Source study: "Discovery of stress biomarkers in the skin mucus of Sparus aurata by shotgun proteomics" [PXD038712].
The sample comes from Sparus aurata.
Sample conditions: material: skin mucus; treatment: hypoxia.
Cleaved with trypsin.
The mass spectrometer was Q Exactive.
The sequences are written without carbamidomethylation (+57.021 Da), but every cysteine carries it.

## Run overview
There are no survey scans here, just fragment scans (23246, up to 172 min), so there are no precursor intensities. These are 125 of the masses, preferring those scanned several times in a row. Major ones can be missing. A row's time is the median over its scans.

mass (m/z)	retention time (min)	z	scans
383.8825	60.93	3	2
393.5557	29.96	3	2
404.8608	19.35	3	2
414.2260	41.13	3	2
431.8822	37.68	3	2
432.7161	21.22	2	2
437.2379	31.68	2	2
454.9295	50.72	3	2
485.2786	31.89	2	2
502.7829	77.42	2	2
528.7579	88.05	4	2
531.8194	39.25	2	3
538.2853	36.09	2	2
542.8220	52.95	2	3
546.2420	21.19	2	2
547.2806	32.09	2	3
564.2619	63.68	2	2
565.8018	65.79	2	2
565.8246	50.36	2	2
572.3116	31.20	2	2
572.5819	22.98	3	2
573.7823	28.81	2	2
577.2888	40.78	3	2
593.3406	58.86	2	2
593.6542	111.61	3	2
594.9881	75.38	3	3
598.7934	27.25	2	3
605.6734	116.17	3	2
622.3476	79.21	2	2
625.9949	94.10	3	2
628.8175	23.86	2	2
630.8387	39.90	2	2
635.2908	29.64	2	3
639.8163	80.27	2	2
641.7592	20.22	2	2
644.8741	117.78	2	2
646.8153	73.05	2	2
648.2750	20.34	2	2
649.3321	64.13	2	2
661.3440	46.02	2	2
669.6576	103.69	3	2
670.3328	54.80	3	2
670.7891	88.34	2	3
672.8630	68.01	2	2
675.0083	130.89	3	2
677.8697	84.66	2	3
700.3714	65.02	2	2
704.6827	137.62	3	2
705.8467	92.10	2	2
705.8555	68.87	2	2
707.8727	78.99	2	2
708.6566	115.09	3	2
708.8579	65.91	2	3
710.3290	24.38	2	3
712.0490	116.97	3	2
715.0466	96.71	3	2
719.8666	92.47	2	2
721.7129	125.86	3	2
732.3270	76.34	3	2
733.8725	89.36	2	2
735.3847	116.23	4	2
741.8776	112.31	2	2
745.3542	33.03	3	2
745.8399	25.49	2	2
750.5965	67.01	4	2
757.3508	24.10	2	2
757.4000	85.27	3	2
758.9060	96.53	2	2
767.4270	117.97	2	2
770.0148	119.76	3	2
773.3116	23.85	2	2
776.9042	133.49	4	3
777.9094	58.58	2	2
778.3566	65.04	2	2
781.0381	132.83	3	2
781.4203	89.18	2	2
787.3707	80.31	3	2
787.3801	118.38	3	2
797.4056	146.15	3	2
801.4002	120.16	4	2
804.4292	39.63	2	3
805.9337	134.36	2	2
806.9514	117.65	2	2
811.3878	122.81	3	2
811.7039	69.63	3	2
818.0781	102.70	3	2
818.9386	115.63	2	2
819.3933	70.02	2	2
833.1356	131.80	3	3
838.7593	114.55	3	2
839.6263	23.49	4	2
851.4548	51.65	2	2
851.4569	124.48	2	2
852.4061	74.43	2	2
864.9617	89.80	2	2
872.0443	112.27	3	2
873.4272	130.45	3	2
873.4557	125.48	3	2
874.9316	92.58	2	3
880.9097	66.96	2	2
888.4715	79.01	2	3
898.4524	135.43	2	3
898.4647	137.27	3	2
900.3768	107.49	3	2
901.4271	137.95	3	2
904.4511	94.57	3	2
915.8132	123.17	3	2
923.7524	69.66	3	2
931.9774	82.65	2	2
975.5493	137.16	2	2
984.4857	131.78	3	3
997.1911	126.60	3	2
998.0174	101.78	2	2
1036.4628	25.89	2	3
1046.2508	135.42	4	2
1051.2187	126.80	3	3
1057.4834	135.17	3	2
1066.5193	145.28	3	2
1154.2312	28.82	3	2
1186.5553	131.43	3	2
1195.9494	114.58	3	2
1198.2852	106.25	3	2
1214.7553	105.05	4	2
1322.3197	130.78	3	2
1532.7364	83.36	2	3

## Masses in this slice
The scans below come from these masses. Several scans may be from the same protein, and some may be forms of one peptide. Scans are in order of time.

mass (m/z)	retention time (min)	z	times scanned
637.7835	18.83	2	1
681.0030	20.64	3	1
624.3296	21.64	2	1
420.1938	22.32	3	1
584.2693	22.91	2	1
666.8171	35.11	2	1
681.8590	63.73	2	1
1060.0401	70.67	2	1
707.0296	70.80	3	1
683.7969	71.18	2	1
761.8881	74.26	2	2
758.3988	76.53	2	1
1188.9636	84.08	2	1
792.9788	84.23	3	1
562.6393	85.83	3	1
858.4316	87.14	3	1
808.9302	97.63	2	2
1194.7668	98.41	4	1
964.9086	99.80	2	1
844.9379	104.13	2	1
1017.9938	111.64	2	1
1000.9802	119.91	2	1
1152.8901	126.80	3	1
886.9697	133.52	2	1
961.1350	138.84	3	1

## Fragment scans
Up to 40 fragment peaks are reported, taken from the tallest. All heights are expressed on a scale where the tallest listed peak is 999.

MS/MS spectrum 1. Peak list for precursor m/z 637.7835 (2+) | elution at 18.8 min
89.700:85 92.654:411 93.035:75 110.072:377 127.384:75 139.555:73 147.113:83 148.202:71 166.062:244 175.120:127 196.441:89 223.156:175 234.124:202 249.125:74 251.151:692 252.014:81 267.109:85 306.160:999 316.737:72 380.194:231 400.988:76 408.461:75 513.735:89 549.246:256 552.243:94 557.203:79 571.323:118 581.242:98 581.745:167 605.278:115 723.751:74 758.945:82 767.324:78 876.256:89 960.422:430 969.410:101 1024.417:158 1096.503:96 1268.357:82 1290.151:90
Peptide call: LHEQQM[Oxidation]ADMR, very strong, 99%
What each peak is:
- 110.072: imm(H)
- 175.120: y1
- 223.156: a2
- 251.151: b2
- 267.109: int(HE)
- 306.160: y2
- 380.194: b3
- 549.246: y9-CH4SO(2+)
- 581.242: y9(2+)
- 767.324: y6
- 960.422: y8-CH4SO
- 969.410: b8
- 1024.417: y8

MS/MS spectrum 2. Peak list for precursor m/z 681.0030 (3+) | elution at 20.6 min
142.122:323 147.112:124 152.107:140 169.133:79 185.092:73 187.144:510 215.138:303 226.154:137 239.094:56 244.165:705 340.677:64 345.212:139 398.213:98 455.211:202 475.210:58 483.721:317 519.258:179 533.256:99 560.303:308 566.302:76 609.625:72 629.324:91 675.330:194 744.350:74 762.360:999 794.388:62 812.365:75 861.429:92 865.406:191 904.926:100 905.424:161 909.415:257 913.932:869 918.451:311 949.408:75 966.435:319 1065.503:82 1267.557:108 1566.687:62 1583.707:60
Peptide call: LTPGSRPANNDGVSDSQTPK, very strong, 99%
What each peak is:
- 147.112: y1
- 187.144: a2
- 215.138: b2
- 226.154: y2-H2O
- 244.165: y2
- 345.212: y3
- 398.213: int(PGSR)
- 560.303: y5
- 566.302: int(PGSRPA)
- 609.625: y18(3+)
- 675.330: y6
- 744.350: y7-H2O
- 762.360: y7
- 861.429: y8
- 865.406: y17(2+)
- 904.926: y18-H2O(2+)
- 905.424: y18-NH3(2+)
- 913.932: y18(2+)
- 918.451: y9

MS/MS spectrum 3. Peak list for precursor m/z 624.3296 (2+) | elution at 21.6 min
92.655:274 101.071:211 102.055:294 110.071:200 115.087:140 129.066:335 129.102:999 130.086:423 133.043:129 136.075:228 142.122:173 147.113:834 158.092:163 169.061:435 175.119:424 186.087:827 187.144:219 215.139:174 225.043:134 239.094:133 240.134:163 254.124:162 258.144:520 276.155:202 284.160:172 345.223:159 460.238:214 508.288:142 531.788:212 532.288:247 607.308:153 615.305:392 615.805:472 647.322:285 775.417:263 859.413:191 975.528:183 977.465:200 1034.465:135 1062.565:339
Peptide call: GQSSLKEEIEK, very strong, 99%
What each peak is:
- 101.071: imm(Q)
- 102.055: imm(E)
- 129.102: y1-H2O
- 130.086: y1-NH3
- 147.113: y1
- 158.092: a2
- 169.061: b2-NH3
- 186.087: b2
- 258.144: y2-H2O
- 276.155: y2
- 531.788: y9(2+)
- 532.288: y9(2+) iso1
- 647.322: y5
- 775.417: y6
- 859.413: b8
- 975.528: y8
- 1062.565: y9

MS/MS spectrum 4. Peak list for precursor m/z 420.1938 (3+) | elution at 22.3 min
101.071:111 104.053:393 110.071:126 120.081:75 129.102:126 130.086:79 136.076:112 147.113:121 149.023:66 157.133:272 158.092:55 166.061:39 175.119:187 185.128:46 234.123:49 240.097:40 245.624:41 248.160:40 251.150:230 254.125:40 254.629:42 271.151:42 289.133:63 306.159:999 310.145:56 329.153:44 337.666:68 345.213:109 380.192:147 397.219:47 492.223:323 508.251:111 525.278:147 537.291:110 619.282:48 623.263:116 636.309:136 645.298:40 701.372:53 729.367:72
Against scan 1, this peptide measures about 15.99 Da lighter. Recurring here: that scan's b2, b3, y1 and y2.
Peptide call: LHEQQMADMR, very strong, 99%
What each peak is:
- 101.071: imm(Q)
- 104.053: imm(M)
- 110.071: imm(H)
- 158.092: y1-NH3
- 175.119: y1
- 245.624: b4-H2O(2+)
- 251.150: b2
- 254.629: b4(2+)
- 289.133: y2-NH3
- 306.159: y2
- 310.145: b5-NH3(2+)
- 380.192: b3
- 492.223: y4
- 508.251: b4
- 619.282: b5-NH3
- 623.263: y5
- 636.309: b5

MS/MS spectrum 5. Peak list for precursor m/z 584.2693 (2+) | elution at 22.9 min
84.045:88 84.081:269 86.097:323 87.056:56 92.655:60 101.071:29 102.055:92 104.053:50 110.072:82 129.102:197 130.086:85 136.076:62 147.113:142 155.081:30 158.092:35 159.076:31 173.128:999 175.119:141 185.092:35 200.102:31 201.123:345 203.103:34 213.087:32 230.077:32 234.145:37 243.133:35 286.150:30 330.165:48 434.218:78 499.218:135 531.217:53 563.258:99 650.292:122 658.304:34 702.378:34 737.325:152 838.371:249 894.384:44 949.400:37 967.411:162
Peptide call: SLETSSEMQR, very strong, 99%
What each peak is:
- 84.045: imm(E-H2O)
- 86.097: imm(L/I)
- 101.071: imm(Q)
- 102.055: imm(E)
- 104.053: imm(M)
- 158.092: y1-NH3
- 173.128: a2
- 175.119: y1
- 201.123: b2
- 243.133: int(LE)
- 286.150: y2-NH3
- 330.165: b3
- 434.218: y3
- 563.258: y4
- 650.292: y5
- 737.325: y6
- 838.371: y7
- 949.400: y8-H2O
- 967.411: y8

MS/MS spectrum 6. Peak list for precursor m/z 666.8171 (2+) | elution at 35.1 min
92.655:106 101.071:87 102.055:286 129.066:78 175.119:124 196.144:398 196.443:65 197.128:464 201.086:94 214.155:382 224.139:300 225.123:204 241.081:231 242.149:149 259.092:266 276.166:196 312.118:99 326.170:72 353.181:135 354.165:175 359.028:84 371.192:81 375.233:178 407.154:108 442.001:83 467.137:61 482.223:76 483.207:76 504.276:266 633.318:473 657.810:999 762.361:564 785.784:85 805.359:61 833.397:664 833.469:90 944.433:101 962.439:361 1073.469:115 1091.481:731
Peptide call: QLEEAEEEVTR, very strong, 99%
What each peak is:
- 101.071: a1
- 102.055: imm(E)
- 175.119: y1
- 201.086: int(EA)
- 214.155: a2
- 224.139: b2-H2O
- 225.123: b2-NH3
- 241.081: int(EE-H2O)
- 242.149: b2
- 259.092: int(EE)
- 276.166: y2
- 353.181: b3-H2O
- 354.165: b3-NH3
- 371.192: b3
- 375.233: y3
- 482.223: b4-H2O
- 483.207: b4-NH3
- 504.276: y4
- 633.318: y5
- 657.810: precursor-H2O(2+)
- 762.361: y6
- 833.397: y7
- 944.433: y8-H2O
- 962.439: y8
- 1073.469: y9-H2O
- 1091.481: y9

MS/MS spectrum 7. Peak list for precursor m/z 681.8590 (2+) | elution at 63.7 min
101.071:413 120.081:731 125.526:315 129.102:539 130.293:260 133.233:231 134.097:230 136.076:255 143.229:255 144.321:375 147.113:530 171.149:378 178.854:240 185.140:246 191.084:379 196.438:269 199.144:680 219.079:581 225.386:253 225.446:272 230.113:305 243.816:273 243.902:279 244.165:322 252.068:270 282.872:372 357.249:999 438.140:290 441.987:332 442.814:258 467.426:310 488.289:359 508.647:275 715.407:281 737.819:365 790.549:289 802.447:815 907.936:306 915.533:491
Peptide call: M[Oxidation]ATQLSGAVMPIK, very strong, 99%
What each peak is:
- 101.071: imm(Q)
- 129.102: y1-H2O
- 147.113: y1
- 191.084: a2
- 219.079: b2
- 357.249: y3
- 488.289: y4
- 802.447: y8
- 915.533: y9

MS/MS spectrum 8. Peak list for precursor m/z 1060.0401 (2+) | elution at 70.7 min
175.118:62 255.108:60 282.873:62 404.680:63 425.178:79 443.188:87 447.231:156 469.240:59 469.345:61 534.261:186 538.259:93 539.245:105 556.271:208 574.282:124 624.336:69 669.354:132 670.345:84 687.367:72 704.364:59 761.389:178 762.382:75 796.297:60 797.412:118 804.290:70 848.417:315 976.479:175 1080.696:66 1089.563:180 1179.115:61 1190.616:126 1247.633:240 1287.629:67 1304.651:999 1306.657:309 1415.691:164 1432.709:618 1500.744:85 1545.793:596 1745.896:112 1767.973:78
Peptide call: GSQTSLLQGGTLQSGGLSGSQR, very strong, 99%
What each peak is:
- 175.118: y1
- 255.108: b3-H2O
- 443.188: b5-H2O
- 447.231: y4
- 534.261: y5
- 556.271: b6-H2O
- 574.282: b6
- 669.354: b7-H2O
- 670.345: b7-NH3
- 687.367: b7
- 704.364: y7
- 761.389: y8
- 797.412: b8-H2O
- 848.417: y9
- 976.479: y10
- 1089.563: y11
- 1190.616: y12
- 1247.633: y13
- 1287.629: y14-NH3
- 1304.651: y14
- 1432.709: y15
- 1545.793: y16
- 1745.896: y18

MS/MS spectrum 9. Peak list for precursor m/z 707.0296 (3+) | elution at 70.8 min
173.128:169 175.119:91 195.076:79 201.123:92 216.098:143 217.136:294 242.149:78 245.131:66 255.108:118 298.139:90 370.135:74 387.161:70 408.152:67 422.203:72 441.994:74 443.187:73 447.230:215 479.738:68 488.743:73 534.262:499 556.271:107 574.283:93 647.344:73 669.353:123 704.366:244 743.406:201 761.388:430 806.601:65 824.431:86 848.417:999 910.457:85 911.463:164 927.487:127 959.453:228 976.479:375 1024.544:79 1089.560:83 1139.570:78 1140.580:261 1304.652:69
Same neutral mass as scan 8, at another charge and at about the same time. Recurring here: that scan's y4, y5, y7, y8, y9, y10, y11 and y14.
Peptide call: GSQTSLLQGGTLQSGGLSGSQR, very strong, 99%
What each peak is:
- 173.128: int(SL-CO)
- 175.119: y1
- 201.123: int(SL)
- 216.098: int(SQ)
- 242.149: int(LQ)
- 255.108: b3-H2O
- 443.187: b5-H2O
- 447.230: y4
- 479.738: y10-H2O(2+)
- 488.743: y10(2+)
- 534.262: y5
- 556.271: b6-H2O
- 574.283: b6
- 647.344: y6
- 669.353: b7-H2O
- 704.366: y7
- 761.388: y8
- 848.417: y9
- 911.463: b10-H2O
- 959.453: y10-NH3
- 976.479: y10
- 1089.560: y11
- 1304.652: y14

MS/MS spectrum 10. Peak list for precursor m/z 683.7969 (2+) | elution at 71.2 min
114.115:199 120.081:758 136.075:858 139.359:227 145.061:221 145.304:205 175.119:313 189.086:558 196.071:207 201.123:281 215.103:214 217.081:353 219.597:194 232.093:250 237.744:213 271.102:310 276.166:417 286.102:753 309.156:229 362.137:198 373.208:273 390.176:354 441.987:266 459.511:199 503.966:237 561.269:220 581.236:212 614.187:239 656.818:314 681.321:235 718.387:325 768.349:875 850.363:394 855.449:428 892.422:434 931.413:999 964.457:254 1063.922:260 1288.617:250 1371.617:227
Peptide call: SGSGFYSEFETR, very strong, 99%
What each peak is:
- 120.081: imm(F)
- 136.075: imm(Y)
- 145.061: b2
- 175.119: y1
- 232.093: b3
- 271.102: b4-H2O
- 276.166: y2
- 581.236: b6-H2O
- 681.321: y5
- 768.349: y6
- 931.413: y7

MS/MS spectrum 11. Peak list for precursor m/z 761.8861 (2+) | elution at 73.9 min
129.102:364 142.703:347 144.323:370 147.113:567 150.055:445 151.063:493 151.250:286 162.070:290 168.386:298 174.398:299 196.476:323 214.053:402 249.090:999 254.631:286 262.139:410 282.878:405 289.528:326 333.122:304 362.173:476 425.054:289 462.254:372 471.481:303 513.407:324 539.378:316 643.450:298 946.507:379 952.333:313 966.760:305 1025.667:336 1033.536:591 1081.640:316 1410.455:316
Peptide call: TM[Oxidation]LQSEELLTVDK, very strong, 99%
What each peak is:
- 129.102: y1-H2O
- 147.113: y1
- 249.090: b2
- 262.139: y2
- 362.173: b3
- 462.254: y4
- 946.507: y8
- 1033.536: y9

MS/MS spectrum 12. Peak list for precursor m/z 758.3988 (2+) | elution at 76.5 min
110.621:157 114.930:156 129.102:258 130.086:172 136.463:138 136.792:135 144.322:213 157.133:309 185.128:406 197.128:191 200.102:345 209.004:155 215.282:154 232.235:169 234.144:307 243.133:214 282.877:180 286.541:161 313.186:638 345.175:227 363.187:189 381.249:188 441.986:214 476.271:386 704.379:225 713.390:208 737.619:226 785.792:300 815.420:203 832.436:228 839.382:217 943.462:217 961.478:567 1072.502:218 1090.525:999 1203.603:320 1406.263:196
Peptide call: IAQLEEQLDIESK, very strong, 99%
What each peak is:
- 129.102: y1-H2O
- 130.086: y1-NH3
- 157.133: a2
- 185.128: b2
- 200.102: int(AQ)
- 234.144: y2
- 243.133: int(LE)
- 313.186: b3
- 345.175: y3-H2O
- 363.187: y3
- 476.271: y4
- 704.379: y6
- 815.420: y7-NH3
- 832.436: y7
- 943.462: y8-H2O
- 961.478: y8
- 1090.525: y9
- 1203.603: y10

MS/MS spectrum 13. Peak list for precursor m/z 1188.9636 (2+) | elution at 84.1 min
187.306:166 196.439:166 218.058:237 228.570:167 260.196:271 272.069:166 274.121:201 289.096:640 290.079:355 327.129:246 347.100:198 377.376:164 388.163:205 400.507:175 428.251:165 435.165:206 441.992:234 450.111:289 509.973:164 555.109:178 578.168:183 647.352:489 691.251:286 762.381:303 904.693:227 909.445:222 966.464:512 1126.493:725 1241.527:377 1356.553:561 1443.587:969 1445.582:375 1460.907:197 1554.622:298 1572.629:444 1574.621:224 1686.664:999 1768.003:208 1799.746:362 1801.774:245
Peptide call: AGCECLNESDDCGFDNCLIK, very strong, 99%
What each peak is:
- 218.058: int(GC)
- 260.196: y2
- 272.069: int(CE-H2O)
- 274.121: int(CL)
- 289.096: b3
- 290.079: int(CE)
- 347.100: int(GCE)
- 388.163: int(CLN)
- 450.111: int(CEC)
- 578.168: b5
- 647.352: y5
- 691.251: b6
- 762.381: y6
- 909.445: y7
- 966.464: y8
- 1126.493: y9
- 1241.527: y10
- 1356.553: y11
- 1443.587: y12
- 1554.622: y13-H2O
- 1572.629: y13
- 1686.664: y14
- 1799.746: y15

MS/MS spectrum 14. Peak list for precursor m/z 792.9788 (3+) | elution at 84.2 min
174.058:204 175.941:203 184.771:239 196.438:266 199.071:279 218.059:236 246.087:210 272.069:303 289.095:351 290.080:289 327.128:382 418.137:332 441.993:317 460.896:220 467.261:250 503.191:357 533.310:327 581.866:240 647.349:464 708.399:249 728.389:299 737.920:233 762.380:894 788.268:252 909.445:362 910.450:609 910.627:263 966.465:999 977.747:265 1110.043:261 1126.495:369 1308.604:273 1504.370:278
The same neutral mass as scan 13, in a different charge state and at about the same time. Shared peaks include that scan's b3, y5, y6, y7, y8 and y9.
Peptide call: AGCECLNESDDCGFDNCLIK, strong, 90%
What each peak is:
- 289.095: b3
- 418.137: b4
- 503.191: int(DNCL)
- 533.310: y4
- 647.349: y5
- 762.380: y6
- 788.268: b7-NH3
- 909.445: y7
- 966.465: y8
- 1126.495: y9

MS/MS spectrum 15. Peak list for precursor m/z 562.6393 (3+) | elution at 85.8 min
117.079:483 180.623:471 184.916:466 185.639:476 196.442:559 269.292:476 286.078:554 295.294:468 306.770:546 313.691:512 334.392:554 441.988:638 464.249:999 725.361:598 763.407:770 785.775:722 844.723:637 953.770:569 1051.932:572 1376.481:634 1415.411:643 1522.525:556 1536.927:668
Peptide call: LLHDQVGVVNFGPYK, weak, 60%; else another sequence or form, weak, 40%
What each peak is:
- 464.249: y4
- 725.361: y6
- 763.407: b7

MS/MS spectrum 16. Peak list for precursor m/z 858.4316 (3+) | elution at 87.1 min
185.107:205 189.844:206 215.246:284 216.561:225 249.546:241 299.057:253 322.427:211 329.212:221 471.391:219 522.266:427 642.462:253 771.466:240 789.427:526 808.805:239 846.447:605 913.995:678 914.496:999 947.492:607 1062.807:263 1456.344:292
Peptide call: TTQWDDPRLQNSAITGPAVPYSR, weak, 60%; else another sequence or form, weak, 40%
What each peak is:
- 522.266: y4
- 789.427: y7
- 846.447: y8
- 913.995: y17(2+)
- 914.496: y17(2+) iso1
- 947.492: y9

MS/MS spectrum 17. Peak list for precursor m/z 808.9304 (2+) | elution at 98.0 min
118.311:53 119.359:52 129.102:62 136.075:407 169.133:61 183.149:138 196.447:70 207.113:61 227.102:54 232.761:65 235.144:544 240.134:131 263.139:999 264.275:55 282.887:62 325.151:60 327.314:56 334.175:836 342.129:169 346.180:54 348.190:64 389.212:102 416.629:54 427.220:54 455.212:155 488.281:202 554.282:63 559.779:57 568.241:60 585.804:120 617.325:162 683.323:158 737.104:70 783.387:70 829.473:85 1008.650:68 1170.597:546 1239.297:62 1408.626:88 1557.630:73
Peptide call: VYALPEDLVEVNQK, very strong, 99%
What each peak is:
- 129.102: y1-H2O
- 136.075: imm(Y)
- 227.102: int(PE)
- 235.144: a2
- 263.139: b2
- 334.175: b3
- 342.129: int(PED)
- 348.190: int(YAL)
- 389.212: y3
- 455.212: int(LPED)
- 488.281: y4
- 554.282: int(PEDLV)
- 585.804: y10(2+)
- 617.325: y5
- 683.323: int(PEDLVE)
- 829.473: y7
- 1170.597: y10

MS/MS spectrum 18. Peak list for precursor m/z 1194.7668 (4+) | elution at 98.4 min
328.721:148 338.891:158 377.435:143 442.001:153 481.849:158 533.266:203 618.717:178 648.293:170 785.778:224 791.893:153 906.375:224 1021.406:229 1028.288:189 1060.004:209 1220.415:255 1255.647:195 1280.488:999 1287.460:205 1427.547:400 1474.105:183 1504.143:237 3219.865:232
Peptide call: no reliable match

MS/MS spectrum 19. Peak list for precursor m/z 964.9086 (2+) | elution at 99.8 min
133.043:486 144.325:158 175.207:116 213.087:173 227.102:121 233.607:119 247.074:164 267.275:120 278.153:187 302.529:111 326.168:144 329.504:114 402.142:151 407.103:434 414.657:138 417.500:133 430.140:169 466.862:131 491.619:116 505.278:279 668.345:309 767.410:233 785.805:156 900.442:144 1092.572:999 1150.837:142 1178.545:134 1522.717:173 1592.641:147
Peptide call: MDCPDGCPEVVYNIMK isolated at M+1, strong, 90%
What each peak is:
- 133.043: imm(C(cam))
- 213.087: int(PD)
- 227.102: int(PE)
- 247.074: b2
- 278.153: y2
- 326.168: int(PEV)
- 407.103: b3
- 430.140: int(CPDG)
- 505.278: y4
- 668.345: y5
- 767.410: y6
- 1092.572: y9

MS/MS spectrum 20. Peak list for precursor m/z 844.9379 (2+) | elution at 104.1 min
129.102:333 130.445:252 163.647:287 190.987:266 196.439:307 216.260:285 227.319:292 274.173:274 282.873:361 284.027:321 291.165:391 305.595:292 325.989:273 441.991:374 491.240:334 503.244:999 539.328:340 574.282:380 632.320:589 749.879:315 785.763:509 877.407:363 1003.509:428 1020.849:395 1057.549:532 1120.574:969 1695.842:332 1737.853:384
Peptide call: AYFHLLEQIAPDGSK, strong, 90%
What each peak is:
- 129.102: y1-H2O
- 291.165: y3
- 503.244: y5
- 574.282: y6
- 632.320: b5
- 1057.549: y10

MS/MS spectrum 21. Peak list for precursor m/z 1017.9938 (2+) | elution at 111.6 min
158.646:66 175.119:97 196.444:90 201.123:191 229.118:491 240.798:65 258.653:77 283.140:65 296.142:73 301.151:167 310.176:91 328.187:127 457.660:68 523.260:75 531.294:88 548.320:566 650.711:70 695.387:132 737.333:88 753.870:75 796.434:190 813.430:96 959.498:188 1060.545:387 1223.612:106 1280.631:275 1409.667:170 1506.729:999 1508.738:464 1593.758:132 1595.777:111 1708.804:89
Peptide call: VEVNSPEGYTYTFPIYR, very strong, 99%
What each peak is:
- 175.119: y1
- 201.123: a2
- 229.118: b2
- 283.140: int(VNS-H2O)
- 301.151: int(VNS)
- 310.176: b3-H2O
- 328.187: b3
- 531.294: y4-NH3
- 548.320: y4
- 695.387: y5
- 753.870: y12(2+)
- 796.434: y6
- 959.498: y7
- 1060.545: y8
- 1223.612: y9
- 1280.631: y10
- 1409.667: y11
- 1506.729: y12
- 1593.758: y13

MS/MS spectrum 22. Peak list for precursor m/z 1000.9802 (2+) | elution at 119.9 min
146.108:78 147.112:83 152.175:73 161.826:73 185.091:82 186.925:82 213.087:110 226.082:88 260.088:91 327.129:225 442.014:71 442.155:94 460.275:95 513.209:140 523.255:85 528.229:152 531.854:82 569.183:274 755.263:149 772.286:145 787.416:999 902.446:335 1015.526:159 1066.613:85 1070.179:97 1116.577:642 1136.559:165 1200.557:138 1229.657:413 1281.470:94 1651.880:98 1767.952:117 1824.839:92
Peptide call: GSDPDNWLTIDPETAEIK, strong, 90%
What each peak is:
- 147.112: y1
- 185.091: int(DP-CO)
- 213.087: int(DP)
- 260.088: b3
- 327.129: int(PDN)
- 442.155: int(DPDN)
- 460.275: y4
- 513.209: int(PDNW)
- 528.229: int(PETAE)
- 569.183: b6-NH3
- 755.263: b7-NH3
- 772.286: b7
- 787.416: y7
- 902.446: y8
- 1015.526: y9
- 1116.577: y10
- 1229.657: y11

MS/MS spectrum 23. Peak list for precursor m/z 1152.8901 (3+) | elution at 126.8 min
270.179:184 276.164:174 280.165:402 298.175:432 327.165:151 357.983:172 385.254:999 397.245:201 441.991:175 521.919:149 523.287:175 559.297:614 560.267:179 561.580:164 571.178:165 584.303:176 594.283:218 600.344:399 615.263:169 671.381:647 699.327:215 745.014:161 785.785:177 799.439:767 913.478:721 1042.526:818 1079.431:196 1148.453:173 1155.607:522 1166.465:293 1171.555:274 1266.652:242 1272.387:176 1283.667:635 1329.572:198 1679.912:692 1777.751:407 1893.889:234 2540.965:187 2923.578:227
Peptide call: SSMDGEPDLFSPTSPSAAPVTVQLENGAASQPIR, strong, 90%
What each peak is:
- 280.165: int(PVT-H2O)
- 298.175: int(PVT)
- 327.165: int(PSAA)
- 385.254: y3
- 397.245: int(PVTV)
- 523.287: int(PSAAPV)
- 560.267: int(PDLFS)
- 600.344: y5
- 671.381: y6
- 799.439: y8
- 913.478: y9
- 1042.526: y10
- 1079.431: b10
- 1148.453: b11-H2O
- 1155.607: y11
- 1166.465: b11
- 1283.667: y12
- 1679.912: y16
- 1777.751: b18

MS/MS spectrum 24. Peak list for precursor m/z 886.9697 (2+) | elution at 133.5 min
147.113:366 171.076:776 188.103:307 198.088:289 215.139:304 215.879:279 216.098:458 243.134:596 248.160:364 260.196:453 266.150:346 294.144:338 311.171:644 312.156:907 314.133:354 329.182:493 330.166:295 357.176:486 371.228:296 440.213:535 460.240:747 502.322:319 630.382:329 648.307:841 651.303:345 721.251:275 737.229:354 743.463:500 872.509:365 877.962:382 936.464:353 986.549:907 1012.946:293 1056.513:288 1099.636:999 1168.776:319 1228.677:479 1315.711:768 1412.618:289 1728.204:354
Peptide call: QSLESELNELQIELK, very strong, 99%
What each peak is:
- 147.113: y1
- 188.103: a2
- 198.088: b2-H2O
- 215.139: int(LE-CO)
- 216.098: b2
- 243.134: int(LE)
- 260.196: y2
- 311.171: b3-H2O
- 312.156: b3-NH3
- 329.182: b3
- 330.166: int(SLE)
- 357.176: int(ELN)
- 371.228: y3-H2O
- 440.213: b4-H2O
- 502.322: y4
- 630.382: y5
- 743.463: y6
- 872.509: y7
- 877.962: precursor-H2O(2+)
- 986.549: y8
- 1099.636: y9
- 1228.677: y10
- 1315.711: y11

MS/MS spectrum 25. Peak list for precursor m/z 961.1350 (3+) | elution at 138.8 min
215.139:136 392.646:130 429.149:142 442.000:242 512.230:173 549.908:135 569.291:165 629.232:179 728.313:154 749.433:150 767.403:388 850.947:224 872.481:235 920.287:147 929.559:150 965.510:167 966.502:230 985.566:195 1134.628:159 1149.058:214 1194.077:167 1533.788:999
Peptide call: LTGAGWGGCAVSMVPDEKVESFLQSVR isolated at M+1, weak, 60%; else another sequence or form, weak, 40%
What each peak is:
- 215.139: b2
- 569.291: int(PDEKV)
- 749.433: y6
- 767.403: y13(2+)
- 965.510: y8
- 966.502: y17-H2O(2+)
- 1533.788: y13

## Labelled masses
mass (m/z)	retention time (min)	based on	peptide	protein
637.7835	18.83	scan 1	LHEQQM[Oxidation]ADMR	MYH9
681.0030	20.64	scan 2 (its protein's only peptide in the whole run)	LTPGSRPANNDGVSDSQTPK	Poly [ADP-ribose] polymerase (A0A671UDR1) (rests on one peptide)
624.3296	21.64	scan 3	GQSSLKEEIEK	Lipoxygenase domain-containing protein (A0A671X1L3)
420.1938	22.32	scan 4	LHEQQMADMR	MYH9
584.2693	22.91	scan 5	SLETSSEMQR	Envoplakin-like (A0A671TZM8)
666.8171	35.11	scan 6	QLEEAEEEVTR	MYH9
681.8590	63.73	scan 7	M[Oxidation]ATQLSGAVMPIK	RPL13
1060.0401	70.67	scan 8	GSQTSLLQGGTLQSGGLSGSQR	Desmoglein-2-like (A0A671UTH7)
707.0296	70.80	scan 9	GSQTSLLQGGTLQSGGLSGSQR	Desmoglein-2-like (A0A671UTH7)
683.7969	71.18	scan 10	SGSGFYSEFETR	Desmoglein-2-like (A0A671UTH7)
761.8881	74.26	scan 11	TM[Oxidation]LQSEELLTVDK	Envoplakin-like (A0A671TZM8)
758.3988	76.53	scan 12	IAQLEEQLDIESK	MYH9
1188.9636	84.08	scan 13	AGCECLNESDDCGFDNCLIK	TXNL1
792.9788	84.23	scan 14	AGCECLNESDDCGFDNCLIK	TXNL1
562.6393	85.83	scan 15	LLHDQVGVVNFGPYK (uncertain)	COPA, if the peptide is right
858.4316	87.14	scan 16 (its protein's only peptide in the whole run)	TTQWDDPRLQNSAITGPAVPYSR (uncertain)	NEDD4, if the peptide is right (rests on one peptide)
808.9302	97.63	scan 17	VYALPEDLVEVNQK	Plastin-3 (A0A671WPF7)
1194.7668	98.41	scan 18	unassigned	-
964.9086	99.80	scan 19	MDCPDGCPEVVYNIMK isolated at M+1	CSK
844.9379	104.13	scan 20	AYFHLLEQIAPDGSK	Plastin-3 (A0A671WPF7)
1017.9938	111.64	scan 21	VEVNSPEGYTYTFPIYR	a variant or close relative of Lipoxygenase domain-containing protein (A0A671X1L3)
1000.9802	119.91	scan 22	GSDPDNWLTIDPETAEIK	Desmoglein-2-like (A0A671UTH7)
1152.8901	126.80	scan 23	SSMDGEPDLFSPTSPSAAPVTVQLENGAASQPIR	RPS6KB2
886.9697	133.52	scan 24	QSLESELNELQIELK	MYH9
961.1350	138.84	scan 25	LTGAGWGGCAVSMVPDEKVESFLQSVR isolated at M+1 (uncertain)	GALK2, if the peptide is right

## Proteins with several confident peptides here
- Scans 1, 4, 6, 12 and 24: 4 peptides of Myosin-9 (MYH9, A0A671YFK1). These scans cover residues 1186-1195, 1224-1238, 1820-1832 and 1882-1892 of its 1960 residues.
- Scans 3 and 21: 2 peptides of Lipoxygenase domain-containing protein (LOC115591220, A0A671X1L3) or of its close relatives.
- Scans 5 and 11: 2 peptides of Envoplakin-like (LOC115575925, A0A671TZM8). These scans cover residues 79-91 and 1304-1313 of its 1709 residues.
- Scans 8, 9, 10 and 22: 3 peptides of Desmoglein-2-like (LOC115592030, A0A671UTH7). These scans cover residues 422-439, 734-745 and 1038-1059 of its 1133 residues.
- Scans 17 and 20: 2 peptides of Plastin-3 (LOC115568982, A0A671WPF7). These scans cover residues 285-299 and 582-595 of its 612 residues.